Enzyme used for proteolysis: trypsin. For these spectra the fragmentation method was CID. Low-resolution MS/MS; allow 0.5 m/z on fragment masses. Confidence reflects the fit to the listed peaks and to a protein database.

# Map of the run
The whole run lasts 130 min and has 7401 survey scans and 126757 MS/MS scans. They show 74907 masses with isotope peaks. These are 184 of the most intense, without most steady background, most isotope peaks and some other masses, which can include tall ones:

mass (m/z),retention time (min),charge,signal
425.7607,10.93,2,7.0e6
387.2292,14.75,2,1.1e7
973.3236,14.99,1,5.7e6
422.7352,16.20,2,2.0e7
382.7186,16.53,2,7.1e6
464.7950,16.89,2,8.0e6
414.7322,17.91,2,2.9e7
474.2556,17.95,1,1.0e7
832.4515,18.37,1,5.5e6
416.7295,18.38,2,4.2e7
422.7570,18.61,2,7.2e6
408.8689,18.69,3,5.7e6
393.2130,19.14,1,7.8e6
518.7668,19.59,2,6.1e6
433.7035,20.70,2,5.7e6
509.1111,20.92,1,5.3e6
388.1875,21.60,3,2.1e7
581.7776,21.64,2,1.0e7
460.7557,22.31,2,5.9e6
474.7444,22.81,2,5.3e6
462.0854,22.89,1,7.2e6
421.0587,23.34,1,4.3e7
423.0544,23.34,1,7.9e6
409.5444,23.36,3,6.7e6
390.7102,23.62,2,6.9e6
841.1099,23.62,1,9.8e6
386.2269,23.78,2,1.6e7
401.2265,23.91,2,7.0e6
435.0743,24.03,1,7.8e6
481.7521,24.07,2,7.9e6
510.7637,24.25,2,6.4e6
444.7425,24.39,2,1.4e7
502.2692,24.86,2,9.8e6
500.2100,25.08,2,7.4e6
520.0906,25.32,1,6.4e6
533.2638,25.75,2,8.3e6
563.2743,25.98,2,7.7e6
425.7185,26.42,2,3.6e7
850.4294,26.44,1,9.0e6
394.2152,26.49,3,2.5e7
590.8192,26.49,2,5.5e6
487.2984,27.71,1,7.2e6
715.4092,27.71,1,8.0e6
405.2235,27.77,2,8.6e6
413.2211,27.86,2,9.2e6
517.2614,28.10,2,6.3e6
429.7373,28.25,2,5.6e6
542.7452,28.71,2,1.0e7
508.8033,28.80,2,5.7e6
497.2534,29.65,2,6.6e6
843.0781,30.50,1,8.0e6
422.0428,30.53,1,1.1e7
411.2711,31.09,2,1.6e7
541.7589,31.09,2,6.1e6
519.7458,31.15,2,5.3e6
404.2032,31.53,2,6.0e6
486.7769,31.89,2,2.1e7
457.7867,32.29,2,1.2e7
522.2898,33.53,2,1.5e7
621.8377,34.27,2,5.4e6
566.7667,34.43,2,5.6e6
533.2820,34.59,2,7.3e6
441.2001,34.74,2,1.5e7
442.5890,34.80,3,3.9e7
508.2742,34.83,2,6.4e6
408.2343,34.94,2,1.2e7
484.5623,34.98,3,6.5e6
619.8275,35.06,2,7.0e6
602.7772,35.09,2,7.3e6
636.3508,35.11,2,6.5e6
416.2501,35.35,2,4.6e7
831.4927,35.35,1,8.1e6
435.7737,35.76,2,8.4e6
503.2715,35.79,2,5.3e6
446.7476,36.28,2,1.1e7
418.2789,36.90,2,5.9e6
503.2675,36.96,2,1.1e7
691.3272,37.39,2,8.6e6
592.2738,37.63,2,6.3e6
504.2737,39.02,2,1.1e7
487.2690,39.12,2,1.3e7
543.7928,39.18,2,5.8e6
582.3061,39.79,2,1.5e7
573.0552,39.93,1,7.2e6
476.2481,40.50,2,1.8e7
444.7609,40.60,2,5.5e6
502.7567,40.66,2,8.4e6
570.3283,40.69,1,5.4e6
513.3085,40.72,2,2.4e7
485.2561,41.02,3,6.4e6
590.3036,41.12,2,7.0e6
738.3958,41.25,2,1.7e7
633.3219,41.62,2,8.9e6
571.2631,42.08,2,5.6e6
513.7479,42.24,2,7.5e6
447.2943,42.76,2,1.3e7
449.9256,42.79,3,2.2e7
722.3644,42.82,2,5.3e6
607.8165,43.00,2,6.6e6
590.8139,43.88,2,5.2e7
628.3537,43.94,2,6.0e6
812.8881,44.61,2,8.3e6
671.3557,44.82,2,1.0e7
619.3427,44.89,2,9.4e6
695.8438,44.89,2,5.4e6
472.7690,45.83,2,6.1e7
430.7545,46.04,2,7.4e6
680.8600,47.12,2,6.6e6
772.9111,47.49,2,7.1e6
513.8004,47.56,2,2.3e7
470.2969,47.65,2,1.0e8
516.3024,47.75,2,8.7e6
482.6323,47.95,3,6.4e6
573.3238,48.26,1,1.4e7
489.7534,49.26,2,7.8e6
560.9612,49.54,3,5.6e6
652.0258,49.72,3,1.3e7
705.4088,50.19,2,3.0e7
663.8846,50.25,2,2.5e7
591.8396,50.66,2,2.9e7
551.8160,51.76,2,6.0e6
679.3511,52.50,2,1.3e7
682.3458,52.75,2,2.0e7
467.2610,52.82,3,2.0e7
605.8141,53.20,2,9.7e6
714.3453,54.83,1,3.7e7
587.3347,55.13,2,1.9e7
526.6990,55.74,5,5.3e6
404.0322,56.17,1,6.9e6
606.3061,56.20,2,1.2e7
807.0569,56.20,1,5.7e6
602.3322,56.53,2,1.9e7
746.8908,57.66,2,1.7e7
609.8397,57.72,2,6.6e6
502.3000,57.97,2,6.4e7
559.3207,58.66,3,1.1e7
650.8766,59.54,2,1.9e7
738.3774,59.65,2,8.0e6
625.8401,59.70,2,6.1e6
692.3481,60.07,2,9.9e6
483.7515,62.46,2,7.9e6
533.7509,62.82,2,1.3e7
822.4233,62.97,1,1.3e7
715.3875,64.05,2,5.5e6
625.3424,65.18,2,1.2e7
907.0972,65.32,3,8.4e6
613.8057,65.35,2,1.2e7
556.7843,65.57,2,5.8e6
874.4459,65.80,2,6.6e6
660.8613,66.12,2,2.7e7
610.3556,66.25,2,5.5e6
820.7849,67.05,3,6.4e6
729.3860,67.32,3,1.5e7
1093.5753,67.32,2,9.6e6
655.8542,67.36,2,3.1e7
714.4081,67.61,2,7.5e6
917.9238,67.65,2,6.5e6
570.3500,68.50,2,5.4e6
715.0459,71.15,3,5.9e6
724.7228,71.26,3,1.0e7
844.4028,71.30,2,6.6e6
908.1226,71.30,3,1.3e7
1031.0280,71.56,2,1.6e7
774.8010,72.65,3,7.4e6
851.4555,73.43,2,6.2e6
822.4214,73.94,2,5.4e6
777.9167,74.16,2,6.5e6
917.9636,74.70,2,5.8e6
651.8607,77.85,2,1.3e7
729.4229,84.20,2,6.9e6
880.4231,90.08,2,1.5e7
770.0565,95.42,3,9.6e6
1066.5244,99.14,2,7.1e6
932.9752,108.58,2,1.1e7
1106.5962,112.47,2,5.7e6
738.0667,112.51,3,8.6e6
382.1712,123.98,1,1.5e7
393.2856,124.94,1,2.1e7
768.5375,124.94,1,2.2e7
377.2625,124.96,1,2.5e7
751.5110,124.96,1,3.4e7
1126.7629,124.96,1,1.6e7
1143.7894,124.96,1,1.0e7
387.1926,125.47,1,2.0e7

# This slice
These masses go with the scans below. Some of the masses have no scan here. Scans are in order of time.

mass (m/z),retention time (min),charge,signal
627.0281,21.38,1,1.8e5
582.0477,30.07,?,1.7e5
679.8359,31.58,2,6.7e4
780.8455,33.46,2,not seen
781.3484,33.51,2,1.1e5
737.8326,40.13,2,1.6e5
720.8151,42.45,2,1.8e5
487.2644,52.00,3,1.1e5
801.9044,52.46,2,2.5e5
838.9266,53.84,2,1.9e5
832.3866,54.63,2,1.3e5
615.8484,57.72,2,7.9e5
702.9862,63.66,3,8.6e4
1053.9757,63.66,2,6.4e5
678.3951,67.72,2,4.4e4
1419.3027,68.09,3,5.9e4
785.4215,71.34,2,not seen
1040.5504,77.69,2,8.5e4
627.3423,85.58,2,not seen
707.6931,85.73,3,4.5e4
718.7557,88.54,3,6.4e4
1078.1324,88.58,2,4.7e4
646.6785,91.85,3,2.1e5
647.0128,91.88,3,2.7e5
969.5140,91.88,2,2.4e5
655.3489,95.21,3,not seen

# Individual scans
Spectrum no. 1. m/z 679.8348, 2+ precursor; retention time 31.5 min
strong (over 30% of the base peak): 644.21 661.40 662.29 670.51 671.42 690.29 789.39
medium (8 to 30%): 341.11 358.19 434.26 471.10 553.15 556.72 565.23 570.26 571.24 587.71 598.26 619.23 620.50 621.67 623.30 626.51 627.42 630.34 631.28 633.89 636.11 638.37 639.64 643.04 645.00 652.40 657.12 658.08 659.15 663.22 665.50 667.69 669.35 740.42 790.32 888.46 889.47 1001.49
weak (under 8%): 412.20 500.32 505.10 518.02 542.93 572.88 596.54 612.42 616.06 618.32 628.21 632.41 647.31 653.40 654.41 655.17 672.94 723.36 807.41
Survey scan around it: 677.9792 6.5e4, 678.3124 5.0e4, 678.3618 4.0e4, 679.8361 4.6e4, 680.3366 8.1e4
Peak identities: 434.26: y4, 505.10: y5, 619.23: y6, 690.29: y7, 789.39: y8, 888.46: y9, 1001.49: y10, 565.23: y11²⁺, 358.19: b3, 471.10: b4, 570.26: b5, 669.35: b6, 740.42: b7, 341.11: b3-NH3, 553.15: b5-NH3, 723.36: b7-NH3, 670.51: p-H2O²⁺, 571.24: b5+i, 790.32: y8+i, 889.47: y9+i
Assignment: NDQLVVANAGDSR [near certain, 99%]

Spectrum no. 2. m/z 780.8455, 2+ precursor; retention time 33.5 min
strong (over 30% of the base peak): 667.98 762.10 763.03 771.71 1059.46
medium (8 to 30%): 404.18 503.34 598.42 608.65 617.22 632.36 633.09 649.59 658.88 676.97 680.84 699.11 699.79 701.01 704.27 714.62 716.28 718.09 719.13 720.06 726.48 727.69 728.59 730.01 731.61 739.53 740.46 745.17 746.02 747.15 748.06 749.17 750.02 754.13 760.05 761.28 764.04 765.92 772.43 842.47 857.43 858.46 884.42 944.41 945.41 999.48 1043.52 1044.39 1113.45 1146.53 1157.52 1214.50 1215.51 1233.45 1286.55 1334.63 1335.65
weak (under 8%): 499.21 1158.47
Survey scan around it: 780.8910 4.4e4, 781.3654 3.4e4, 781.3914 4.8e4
Peak identities: 884.42: y8, 999.48: y9, 1113.45: y10, 1214.50: y11, 716.28: b7-H2O, 771.71: p-H2O²⁺, 1215.51: y11+i
Assignment: SC[Carbamidomethyl]VTNDGSTSYLEK [very likely, 90%]

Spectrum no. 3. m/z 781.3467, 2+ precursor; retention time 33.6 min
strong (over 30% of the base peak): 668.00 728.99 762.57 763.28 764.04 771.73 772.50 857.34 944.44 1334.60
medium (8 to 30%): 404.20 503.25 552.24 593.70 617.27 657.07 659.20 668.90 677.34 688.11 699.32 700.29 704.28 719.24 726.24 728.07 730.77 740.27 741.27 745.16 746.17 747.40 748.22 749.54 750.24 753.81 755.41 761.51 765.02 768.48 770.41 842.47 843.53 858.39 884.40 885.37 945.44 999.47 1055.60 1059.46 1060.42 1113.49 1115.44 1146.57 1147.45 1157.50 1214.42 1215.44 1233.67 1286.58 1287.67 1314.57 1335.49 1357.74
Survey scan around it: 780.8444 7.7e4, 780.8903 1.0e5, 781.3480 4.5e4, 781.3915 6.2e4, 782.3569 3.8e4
Peak identities: 552.24: y4, 740.27: y6, 884.40: y8, 999.47: y9, 1113.49: y10, 1214.42: y11, 677.34: b6, 659.20: b6-H2O, 771.73: p-H2O²⁺, 885.37: y8+i
Assignment: SC[Carbamidomethyl]VTNDGSTSYLEK at M+1 [near certain, 99%]

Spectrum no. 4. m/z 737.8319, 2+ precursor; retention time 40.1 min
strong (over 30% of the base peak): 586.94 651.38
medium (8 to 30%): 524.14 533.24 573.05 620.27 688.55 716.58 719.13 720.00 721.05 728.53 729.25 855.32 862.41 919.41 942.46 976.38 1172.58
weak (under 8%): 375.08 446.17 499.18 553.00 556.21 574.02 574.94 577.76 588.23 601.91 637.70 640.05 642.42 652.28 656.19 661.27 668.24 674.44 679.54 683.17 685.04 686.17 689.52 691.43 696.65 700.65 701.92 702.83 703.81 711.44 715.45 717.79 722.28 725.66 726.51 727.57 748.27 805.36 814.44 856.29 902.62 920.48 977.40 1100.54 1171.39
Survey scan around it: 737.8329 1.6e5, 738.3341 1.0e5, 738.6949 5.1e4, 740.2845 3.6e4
Peak identities: 375.08: y3, 446.17: y4, 533.24: y5, 620.27: y6, 691.43: y7, 748.27: y8, 805.36: y9, 862.41: y10, 919.41: y11, 976.38: y12, 1172.58: y14, 586.94: y14²⁺, 651.38: y15²⁺, 499.18: b4, 556.21: b5, 855.32: b10, 942.46: b11, 1100.54: b13, 1171.39: b14, 856.29: b10+i, 920.48: y11+i, 977.40: y12+i
Assignment: [Acetyl]-MEPVGGGGGASSAAER [near certain, 99%]

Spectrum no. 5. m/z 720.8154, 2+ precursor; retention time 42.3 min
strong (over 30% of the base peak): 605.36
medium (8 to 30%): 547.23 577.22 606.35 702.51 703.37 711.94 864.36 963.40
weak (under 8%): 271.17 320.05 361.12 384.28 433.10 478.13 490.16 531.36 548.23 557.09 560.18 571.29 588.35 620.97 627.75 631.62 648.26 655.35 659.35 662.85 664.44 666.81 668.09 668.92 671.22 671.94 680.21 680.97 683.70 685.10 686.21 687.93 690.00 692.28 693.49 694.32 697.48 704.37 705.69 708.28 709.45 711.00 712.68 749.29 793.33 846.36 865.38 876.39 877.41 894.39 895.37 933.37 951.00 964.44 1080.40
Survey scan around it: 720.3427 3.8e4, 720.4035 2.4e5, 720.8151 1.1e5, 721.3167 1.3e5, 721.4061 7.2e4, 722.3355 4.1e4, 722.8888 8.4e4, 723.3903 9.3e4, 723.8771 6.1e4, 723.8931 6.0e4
Peak identities: 361.12: y3, 490.16: y4, 547.23: y5, 648.26: y6, 749.29: y7, 864.36: y8, 963.40: y9, 478.13: b4, 577.22: b5, 692.28: b6, 793.33: b7, 894.39: b8, 1080.40: b10, 876.39: b8-H2O, 933.37: b9-H2O, 711.94: p-H2O²⁺, 548.23: y5+i, 865.38: y8+i, 895.37: b8+i, 964.44: y9+i
Assignment: [Acetyl]-ASNYVDTTGEEGR [near certain, 99%]

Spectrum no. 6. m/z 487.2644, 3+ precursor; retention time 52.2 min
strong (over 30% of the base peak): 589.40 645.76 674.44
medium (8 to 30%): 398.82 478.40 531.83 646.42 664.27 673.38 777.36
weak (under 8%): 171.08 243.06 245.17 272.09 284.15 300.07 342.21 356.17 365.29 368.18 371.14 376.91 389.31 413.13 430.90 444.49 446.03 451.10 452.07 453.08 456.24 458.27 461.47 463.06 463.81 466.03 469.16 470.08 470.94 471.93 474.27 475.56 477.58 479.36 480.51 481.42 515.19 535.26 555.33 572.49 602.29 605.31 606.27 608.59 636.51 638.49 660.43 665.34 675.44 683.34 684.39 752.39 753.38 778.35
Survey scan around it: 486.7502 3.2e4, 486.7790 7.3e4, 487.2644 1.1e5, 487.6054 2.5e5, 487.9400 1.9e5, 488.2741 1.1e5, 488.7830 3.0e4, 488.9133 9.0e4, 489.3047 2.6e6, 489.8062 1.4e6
Peak identities: 535.26: y4, 664.27: y5, 777.36: y6, 645.76: y11²⁺, 171.08: b2, 300.07: b3, 413.13: b4, 555.33: b6, 683.34: b7, 398.82: b8²⁺, 646.42: y5-H2O, 272.09: a3, 684.39: b7+i, 778.35: y6+i
Assignment: VAEIAAQLEQYPK [near certain, 99%]

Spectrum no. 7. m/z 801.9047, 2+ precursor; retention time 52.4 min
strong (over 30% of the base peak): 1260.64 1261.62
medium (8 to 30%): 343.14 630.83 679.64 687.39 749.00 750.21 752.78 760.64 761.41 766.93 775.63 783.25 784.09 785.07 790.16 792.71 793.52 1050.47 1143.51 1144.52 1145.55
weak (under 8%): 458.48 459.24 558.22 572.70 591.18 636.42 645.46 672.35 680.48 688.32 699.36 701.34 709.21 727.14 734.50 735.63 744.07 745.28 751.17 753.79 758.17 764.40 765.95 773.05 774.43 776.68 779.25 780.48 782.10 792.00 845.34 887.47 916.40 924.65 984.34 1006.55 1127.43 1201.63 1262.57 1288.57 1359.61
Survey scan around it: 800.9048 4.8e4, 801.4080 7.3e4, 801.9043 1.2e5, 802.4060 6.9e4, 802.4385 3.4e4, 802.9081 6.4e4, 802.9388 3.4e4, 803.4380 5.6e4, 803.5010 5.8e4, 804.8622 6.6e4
Peak identities: 459.24: y5, 558.22: y6, 687.39: y7, 887.47: y9, 1050.47: y10, 1260.64: y12, 630.83: y12²⁺, 343.14: b3, 845.34: b7, 916.40: b8, 1144.52: b10, 1201.63: b11, 1288.57: b12, 1359.61: b13, 699.36: b6-NH3, 1127.43: b10-NH3, 792.71: p-H2O²⁺, 1261.62: y12+i
Assignment: NDIPIYEAEVGSAPK [near certain, 99%]

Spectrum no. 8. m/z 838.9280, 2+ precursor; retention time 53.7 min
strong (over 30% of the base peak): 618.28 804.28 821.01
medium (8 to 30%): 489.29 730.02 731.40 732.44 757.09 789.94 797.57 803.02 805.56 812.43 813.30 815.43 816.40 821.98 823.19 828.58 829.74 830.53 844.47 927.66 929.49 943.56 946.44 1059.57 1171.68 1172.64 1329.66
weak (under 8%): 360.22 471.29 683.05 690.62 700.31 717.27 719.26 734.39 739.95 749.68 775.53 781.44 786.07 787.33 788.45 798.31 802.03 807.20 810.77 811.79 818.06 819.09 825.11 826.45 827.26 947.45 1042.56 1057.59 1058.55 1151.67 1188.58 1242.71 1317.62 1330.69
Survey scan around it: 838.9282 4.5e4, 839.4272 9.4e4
Peak identities: 360.22: y3, 489.29: y4, 618.28: y5, 731.40: y6, 844.47: y7, 943.56: y8, 1057.59: y9, 1171.68: y10, 1242.71: y11, 1329.66: y12, 730.02: y13²⁺, 734.39: b7, 946.44: b9, 1059.57: b10, 1188.58: b11, 1317.62: b12, 471.29: y4-H2O, 826.45: y7-H2O, 717.27: b7-NH3, 815.43: b8-H2O, 816.40: b8-NH3, 929.49: b9-NH3, 1042.56: b10-NH3, 829.74: p-H2O²⁺, 732.44: y6+i, 947.45: b9+i, 1172.64: y10+i, 1330.69: y12+i
Assignment: FAESANNVIIEEVNK [near certain, 99%]

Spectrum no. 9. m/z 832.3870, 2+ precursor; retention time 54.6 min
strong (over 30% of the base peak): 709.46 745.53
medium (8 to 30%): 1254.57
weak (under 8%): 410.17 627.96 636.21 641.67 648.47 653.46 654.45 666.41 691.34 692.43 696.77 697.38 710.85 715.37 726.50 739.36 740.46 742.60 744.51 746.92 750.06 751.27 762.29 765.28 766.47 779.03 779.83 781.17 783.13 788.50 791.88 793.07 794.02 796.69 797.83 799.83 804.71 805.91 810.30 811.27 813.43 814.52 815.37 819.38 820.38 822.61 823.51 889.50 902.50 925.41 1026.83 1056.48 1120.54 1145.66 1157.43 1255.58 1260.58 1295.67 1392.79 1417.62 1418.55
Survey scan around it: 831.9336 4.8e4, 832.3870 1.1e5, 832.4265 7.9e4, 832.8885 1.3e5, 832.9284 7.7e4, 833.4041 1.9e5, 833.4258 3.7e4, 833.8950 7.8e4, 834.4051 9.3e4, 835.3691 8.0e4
Peak identities: 691.34: y6, 762.29: y7, 925.41: y8, 1254.57: y11, 627.96: y11²⁺, 1417.62: y12, 709.46: y12²⁺, 410.17: b3, 739.36: b6, 902.50: b7, 823.51: p-H2O²⁺, 692.43: y6+i, 740.46: b6+i, 1255.58: y11+i, 1418.55: y12+i
Assignment: VFYPTMYATEAENK [near certain, 99%]

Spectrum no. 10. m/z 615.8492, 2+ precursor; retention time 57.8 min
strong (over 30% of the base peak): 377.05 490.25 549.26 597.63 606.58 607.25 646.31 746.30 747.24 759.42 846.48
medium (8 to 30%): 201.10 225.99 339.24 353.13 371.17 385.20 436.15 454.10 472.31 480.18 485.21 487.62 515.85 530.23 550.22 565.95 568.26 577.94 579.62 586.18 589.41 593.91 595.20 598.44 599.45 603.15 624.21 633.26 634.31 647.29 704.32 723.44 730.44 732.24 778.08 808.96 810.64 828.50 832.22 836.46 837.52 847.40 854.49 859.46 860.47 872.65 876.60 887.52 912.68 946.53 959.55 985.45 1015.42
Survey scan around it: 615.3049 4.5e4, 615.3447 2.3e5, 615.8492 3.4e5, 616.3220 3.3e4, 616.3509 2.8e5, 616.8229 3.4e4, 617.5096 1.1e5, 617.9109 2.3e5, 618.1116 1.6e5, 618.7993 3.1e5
Peak identities: 377.05: y3, 490.25: y4, 589.41: y5, 646.31: y6, 759.42: y7, 846.48: y8, 959.55: y9, 515.85: y10²⁺, 201.10: b2, 385.20: b4, 472.31: b5, 854.49: b9, 828.50: y8-H2O, 723.44: b8-H2O, 836.46: b9-H2O, 606.58: p-H2O²⁺, 647.29: y6+i, 847.40: y8+i
Assignment: EAALSLGVLTEK [near certain, 99%]

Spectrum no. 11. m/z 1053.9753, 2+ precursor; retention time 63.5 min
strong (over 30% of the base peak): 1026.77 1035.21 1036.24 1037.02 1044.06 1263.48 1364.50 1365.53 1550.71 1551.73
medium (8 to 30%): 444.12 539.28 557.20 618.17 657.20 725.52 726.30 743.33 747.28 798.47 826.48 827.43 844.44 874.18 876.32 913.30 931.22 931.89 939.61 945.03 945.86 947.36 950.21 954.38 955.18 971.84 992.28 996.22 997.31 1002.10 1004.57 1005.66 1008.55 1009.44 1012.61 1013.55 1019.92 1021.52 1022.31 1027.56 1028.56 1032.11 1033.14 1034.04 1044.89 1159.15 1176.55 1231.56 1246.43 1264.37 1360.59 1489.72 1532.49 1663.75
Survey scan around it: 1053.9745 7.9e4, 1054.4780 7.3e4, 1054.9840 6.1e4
Peak identities: 618.17: y6, 747.28: y7, 876.32: y8, 947.36: y9, 1176.55: y11, 1263.48: y12, 1364.50: y13, 1550.71: y14, 1663.75: y15, 939.61: y17²⁺, 444.12: b4, 557.20: b5, 743.33: b6, 844.44: b7, 1231.56: b11, 1360.59: b12, 1489.72: b13, 1246.43: y12-NH3, 539.28: b5-H2O, 726.30: b6-NH3, 826.48: b7-H2O, 913.30: b8-H2O, 1264.37: y12+i, 1365.53: y13+i, 1551.73: y14+i
Assignment: DNLTLWTSDNAEEGGDEIK [near certain, 99%]

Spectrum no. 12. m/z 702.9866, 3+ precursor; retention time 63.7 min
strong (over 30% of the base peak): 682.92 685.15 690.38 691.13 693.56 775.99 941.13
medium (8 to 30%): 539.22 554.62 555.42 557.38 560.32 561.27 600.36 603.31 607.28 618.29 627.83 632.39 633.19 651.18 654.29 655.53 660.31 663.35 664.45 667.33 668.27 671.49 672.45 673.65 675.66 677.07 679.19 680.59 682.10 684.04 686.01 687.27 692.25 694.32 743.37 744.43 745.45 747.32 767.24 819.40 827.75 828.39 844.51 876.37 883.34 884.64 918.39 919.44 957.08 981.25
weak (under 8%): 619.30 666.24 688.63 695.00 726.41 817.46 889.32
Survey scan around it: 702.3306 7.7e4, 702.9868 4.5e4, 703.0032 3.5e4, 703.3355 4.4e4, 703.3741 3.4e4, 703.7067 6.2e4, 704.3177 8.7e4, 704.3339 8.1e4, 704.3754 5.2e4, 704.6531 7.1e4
Same neutral mass as scan 11, in a different charge state and at about the same time. The peaks in common include scan 11's b5, b6, b7, y6, y7 and y8.
Peak identities: 618.29: y6, 747.32: y7, 876.37: y8, 632.39: y12²⁺, 682.92: y13²⁺, 775.99: y14²⁺, 557.38: b5, 743.37: b6, 844.51: b7, 726.41: b6-NH3, 619.30: y6+i, 744.43: b6+i
Assignment: DNLTLWTSDNAEEGGDEIK [very likely, 90%]

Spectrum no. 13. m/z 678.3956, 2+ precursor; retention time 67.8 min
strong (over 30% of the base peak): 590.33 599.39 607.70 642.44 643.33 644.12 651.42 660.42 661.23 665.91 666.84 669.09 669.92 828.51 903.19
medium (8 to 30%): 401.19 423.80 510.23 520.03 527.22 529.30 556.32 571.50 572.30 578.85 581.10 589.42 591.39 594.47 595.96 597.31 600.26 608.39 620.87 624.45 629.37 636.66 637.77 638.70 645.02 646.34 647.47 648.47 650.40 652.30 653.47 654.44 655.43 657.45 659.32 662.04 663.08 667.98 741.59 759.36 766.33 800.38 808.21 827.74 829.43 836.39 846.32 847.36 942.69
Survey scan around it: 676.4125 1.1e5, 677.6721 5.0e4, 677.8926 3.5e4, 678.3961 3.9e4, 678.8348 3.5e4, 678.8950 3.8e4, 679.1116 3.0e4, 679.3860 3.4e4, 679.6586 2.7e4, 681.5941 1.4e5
Peak identities: 401.19: y3, 529.30: y4, 642.44: y5, 741.59: y6, 828.51: y7, 527.22: b5, 624.45: y5-H2O, 510.23: b5-NH3, 597.31: b6-NH3, 669.09: p-H2O²⁺, 829.43: y7+i
Assignment: ANNNLSVLQLLR at M+1 [likely, 65%]

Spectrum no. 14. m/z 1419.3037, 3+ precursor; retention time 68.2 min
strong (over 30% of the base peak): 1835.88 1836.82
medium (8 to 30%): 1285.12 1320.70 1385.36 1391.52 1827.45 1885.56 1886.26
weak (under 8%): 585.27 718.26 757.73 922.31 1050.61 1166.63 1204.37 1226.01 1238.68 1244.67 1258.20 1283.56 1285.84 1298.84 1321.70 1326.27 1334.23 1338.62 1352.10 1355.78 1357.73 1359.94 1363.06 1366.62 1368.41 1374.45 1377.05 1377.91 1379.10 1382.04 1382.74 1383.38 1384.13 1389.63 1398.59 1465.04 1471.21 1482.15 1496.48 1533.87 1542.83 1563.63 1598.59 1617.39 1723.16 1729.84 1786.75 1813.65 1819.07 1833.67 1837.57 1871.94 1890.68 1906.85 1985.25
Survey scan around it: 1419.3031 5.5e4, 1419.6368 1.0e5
Peak identities: 1338.62: y11, 1050.61: y18²⁺, 1285.12: y23²⁺, 1385.36: y25²⁺, 1835.88: y34²⁺, 1885.56: y35²⁺, 585.27: b6, 1352.10: b27²⁺, 1836.82: b19-H2O, 1320.70: y24²⁺ or y11-H2O
Assignment: VLSSVVPETSTTDVAEAPAADDDDDSDVDLFGEETEEEKK at M+1 [very likely, 90%]

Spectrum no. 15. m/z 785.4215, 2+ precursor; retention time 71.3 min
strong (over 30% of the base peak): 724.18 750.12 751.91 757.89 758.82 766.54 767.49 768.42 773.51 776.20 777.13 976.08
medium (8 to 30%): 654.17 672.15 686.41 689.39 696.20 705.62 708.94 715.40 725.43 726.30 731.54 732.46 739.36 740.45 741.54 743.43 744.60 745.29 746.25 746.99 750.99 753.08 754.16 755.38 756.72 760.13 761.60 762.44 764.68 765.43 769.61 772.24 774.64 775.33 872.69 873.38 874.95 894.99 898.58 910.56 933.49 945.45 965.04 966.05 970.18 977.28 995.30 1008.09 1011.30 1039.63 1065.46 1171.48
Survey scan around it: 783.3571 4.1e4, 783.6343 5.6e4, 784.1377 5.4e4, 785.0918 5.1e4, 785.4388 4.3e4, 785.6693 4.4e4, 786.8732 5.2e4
Peak identities: 1171.48: y11, 898.58: b9, 776.20: p-H2O²⁺
Assignment: VGIEGAEELLLDPSK [toss-up, 45%]

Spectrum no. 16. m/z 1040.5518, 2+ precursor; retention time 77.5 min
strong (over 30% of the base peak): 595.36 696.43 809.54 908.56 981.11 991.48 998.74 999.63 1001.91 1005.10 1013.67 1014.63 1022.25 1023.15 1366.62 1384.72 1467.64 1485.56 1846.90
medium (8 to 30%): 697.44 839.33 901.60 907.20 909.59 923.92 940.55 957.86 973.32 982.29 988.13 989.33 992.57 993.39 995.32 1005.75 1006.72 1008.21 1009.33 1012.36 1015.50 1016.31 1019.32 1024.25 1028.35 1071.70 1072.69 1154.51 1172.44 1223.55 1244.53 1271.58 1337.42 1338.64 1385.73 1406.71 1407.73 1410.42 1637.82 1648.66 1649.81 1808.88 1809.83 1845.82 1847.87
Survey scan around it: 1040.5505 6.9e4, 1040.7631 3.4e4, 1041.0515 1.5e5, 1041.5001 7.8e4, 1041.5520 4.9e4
Peak identities: no ion series assigned
Assignment: no reliable match

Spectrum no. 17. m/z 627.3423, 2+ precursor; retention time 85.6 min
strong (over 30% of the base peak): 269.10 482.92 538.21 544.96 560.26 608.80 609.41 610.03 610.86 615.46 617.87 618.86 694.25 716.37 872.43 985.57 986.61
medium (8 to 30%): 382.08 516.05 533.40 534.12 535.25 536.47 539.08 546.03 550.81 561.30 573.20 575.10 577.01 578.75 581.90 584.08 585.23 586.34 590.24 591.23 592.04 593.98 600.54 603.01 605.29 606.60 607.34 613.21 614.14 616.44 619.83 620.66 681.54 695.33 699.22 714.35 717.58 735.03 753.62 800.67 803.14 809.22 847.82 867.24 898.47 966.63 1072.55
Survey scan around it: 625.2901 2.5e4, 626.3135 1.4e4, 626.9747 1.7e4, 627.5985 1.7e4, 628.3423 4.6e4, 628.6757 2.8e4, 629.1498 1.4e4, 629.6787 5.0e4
Peak identities: 269.10: y2, 382.08: y3, 538.21: y5, 694.25: y7, 898.47: y9, 560.26: b5, 716.37: b7, 872.43: b9, 985.57: b10, 1072.55: b11, 539.08: y5+i, 561.30: b5+i, 695.33: y7+i, 986.61: b10+i
Assignment: LLEGFGVGVISY [near certain, 99%]

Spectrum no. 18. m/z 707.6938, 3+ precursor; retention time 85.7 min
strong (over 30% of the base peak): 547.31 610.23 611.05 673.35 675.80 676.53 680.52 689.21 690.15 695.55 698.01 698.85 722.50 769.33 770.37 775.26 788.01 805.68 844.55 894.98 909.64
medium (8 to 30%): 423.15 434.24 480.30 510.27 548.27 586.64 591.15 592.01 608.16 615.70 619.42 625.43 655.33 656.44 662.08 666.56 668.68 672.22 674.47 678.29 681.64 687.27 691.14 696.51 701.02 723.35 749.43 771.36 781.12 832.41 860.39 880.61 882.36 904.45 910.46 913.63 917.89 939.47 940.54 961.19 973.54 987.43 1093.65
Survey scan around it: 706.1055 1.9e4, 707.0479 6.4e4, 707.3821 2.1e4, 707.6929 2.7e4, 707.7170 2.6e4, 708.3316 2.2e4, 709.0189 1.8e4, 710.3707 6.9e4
Peak identities: 434.24: y3, 547.31: y4, 678.29: y5, 749.43: y6, 775.26: y14²⁺, 904.45: y17²⁺, 961.19: y18²⁺, 973.54: b10, 722.50: b15²⁺, 788.01: b16²⁺, 844.55: b17²⁺, 860.39: b9 or y7-H2O, 548.27: y4+i
Assignment: VTITGTSEAIQAAEAMIMQR [near certain, 99%]

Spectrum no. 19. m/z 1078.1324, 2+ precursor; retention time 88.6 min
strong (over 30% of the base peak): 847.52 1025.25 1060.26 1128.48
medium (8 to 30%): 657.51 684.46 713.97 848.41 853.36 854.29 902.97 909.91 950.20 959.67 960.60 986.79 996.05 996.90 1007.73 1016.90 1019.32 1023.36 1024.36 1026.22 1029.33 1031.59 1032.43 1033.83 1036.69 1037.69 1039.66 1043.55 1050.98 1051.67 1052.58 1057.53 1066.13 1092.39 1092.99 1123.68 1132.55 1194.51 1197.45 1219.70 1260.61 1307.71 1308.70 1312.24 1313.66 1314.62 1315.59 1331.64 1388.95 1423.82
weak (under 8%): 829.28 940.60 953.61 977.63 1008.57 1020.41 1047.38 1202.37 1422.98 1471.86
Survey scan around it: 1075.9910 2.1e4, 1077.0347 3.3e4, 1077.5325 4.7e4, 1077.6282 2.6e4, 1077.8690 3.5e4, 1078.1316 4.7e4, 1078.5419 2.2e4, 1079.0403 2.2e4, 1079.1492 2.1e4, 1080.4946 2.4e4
Peak identities: 684.46: y6, 847.52: y7, 960.60: y8, 1031.59: y9, 1132.55: y10, 1260.61: y11, 1331.64: y12, 1123.68: b13, 1307.71: b15, 848.41: y7+i, 1308.70: b15+i
Assignment: LVAGGLAGAIAQTAIYPIDLVK at M+1 [very likely, 90%]

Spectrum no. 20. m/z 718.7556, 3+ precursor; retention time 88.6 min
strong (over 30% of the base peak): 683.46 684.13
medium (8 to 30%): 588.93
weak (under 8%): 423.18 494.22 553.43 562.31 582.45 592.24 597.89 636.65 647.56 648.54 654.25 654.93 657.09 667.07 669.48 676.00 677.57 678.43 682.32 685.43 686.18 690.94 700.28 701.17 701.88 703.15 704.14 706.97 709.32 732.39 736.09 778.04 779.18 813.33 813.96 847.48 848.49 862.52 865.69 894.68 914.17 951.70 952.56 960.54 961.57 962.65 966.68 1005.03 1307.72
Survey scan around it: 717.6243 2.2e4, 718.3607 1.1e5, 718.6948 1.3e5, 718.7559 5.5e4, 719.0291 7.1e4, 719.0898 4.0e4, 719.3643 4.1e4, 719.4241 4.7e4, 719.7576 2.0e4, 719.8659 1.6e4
Peak identities: 684.13: y6, 847.48: y7, 960.54: y8, 597.89: b14²⁺, 654.25: b15²⁺, 778.04: y15-H2O²⁺, 962.65: y20-H2O²⁺, 553.43: b13-H2O²⁺, 588.93: b14-H2O²⁺, 848.49: y7+i, 961.57: y8+i
Assignment: LVAGGLAGAIAQTAIYPIDLVK [toss-up, 60%]

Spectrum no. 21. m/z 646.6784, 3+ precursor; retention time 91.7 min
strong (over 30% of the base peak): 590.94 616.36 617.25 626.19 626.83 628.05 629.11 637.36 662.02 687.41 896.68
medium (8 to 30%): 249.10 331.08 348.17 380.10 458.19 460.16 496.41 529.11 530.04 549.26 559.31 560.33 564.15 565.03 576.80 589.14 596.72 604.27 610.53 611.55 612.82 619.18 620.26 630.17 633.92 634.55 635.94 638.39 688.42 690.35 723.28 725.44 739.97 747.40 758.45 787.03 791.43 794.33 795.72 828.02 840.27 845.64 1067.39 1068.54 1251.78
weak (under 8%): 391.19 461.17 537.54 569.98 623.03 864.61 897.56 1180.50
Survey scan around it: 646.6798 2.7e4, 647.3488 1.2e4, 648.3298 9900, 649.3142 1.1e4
Peak identities: 331.08: y3, 460.16: y4, 559.31: y5, 616.36: y6, 687.41: y7, 758.45: y8, 845.64: y17²⁺, 249.10: b2, 348.17: b3, 723.28: b6, 794.33: b7, 1067.39: b10, 1180.50: b11, 590.94: b11²⁺, 626.19: b12²⁺, 662.02: b13²⁺, 690.35: b14²⁺, 896.68: b18²⁺, 787.03: y16-H2O²⁺, 617.25: y6+i, 688.42: y7+i, 1068.54: b10+i
Assignment: TFVLDFASEGLAAGVEALK [near certain, 99%]

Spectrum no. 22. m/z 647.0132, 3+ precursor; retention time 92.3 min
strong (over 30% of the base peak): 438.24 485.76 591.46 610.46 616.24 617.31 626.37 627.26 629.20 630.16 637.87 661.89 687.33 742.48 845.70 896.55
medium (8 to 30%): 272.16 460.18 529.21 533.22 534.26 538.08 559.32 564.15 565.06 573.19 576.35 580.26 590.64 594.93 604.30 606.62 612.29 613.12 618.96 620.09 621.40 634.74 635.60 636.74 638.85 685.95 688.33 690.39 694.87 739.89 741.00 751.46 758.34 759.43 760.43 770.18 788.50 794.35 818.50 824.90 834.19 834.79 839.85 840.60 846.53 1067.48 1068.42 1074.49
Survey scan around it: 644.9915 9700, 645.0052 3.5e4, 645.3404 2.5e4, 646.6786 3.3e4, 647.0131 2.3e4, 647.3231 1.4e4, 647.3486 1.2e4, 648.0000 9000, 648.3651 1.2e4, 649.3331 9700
Peak identities: no ion series assigned
Assignment: unassigned

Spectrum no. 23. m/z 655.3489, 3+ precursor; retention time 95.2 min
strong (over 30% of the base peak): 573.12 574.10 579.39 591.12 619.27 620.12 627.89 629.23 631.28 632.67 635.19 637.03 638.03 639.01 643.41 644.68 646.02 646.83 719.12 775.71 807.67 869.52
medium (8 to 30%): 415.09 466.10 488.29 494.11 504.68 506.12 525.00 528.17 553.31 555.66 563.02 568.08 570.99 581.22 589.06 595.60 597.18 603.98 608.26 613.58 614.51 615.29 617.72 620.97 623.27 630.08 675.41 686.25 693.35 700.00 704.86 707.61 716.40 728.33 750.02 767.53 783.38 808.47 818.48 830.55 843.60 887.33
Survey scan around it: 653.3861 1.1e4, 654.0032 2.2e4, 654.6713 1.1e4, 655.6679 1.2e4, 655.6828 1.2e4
Peak identities: 466.10: y3, 579.39: y4, 807.67: y6, 719.12: y12²⁺, 775.71: y13²⁺, 528.17: b5, 615.29: b6, 716.40: b7, 637.03: b12²⁺, 750.02: b14²⁺, 415.09: b4 or b8²⁺, 675.41: y11²⁺ or y5-NH3, 808.47: y6+i
Assignment: ADDILSTLQSLDLIQYR [very likely, 90%]

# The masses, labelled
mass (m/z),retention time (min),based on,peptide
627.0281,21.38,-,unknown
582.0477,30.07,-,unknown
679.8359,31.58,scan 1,NDQLVVANAGDSR
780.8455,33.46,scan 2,SC[Carbamidomethyl]VTNDGSTSYLEK
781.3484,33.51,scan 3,SC[Carbamidomethyl]VTNDGSTSYLEK at M+1
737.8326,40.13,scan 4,[Acetyl]-MEPVGGGGGASSAAER
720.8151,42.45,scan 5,[Acetyl]-ASNYVDTTGEEGR
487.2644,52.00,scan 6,VAEIAAQLEQYPK
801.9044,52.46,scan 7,NDIPIYEAEVGSAPK
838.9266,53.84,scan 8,FAESANNVIIEEVNK
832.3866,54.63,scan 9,VFYPTMYATEAENK
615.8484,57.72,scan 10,EAALSLGVLTEK
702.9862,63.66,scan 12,DNLTLWTSDNAEEGGDEIK
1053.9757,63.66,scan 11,DNLTLWTSDNAEEGGDEIK
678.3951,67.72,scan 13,ANNNLSVLQLLR at M+1 (uncertain)
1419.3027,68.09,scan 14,VLSSVVPETSTTDVAEAPAADDDDDSDVDLFGEETEEEKK at M+1
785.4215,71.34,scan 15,VGIEGAEELLLDPSK (only a guess)
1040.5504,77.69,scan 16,unknown
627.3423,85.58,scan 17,LLEGFGVGVISY
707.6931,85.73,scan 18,VTITGTSEAIQAAEAMIMQR
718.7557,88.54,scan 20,LVAGGLAGAIAQTAIYPIDLVK (uncertain)
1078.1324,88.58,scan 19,LVAGGLAGAIAQTAIYPIDLVK at M+1
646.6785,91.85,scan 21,TFVLDFASEGLAAGVEALK
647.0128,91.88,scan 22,unknown
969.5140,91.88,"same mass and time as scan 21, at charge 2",TFVLDFASEGLAAGVEALK
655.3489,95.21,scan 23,ADDILSTLQSLDLIQYR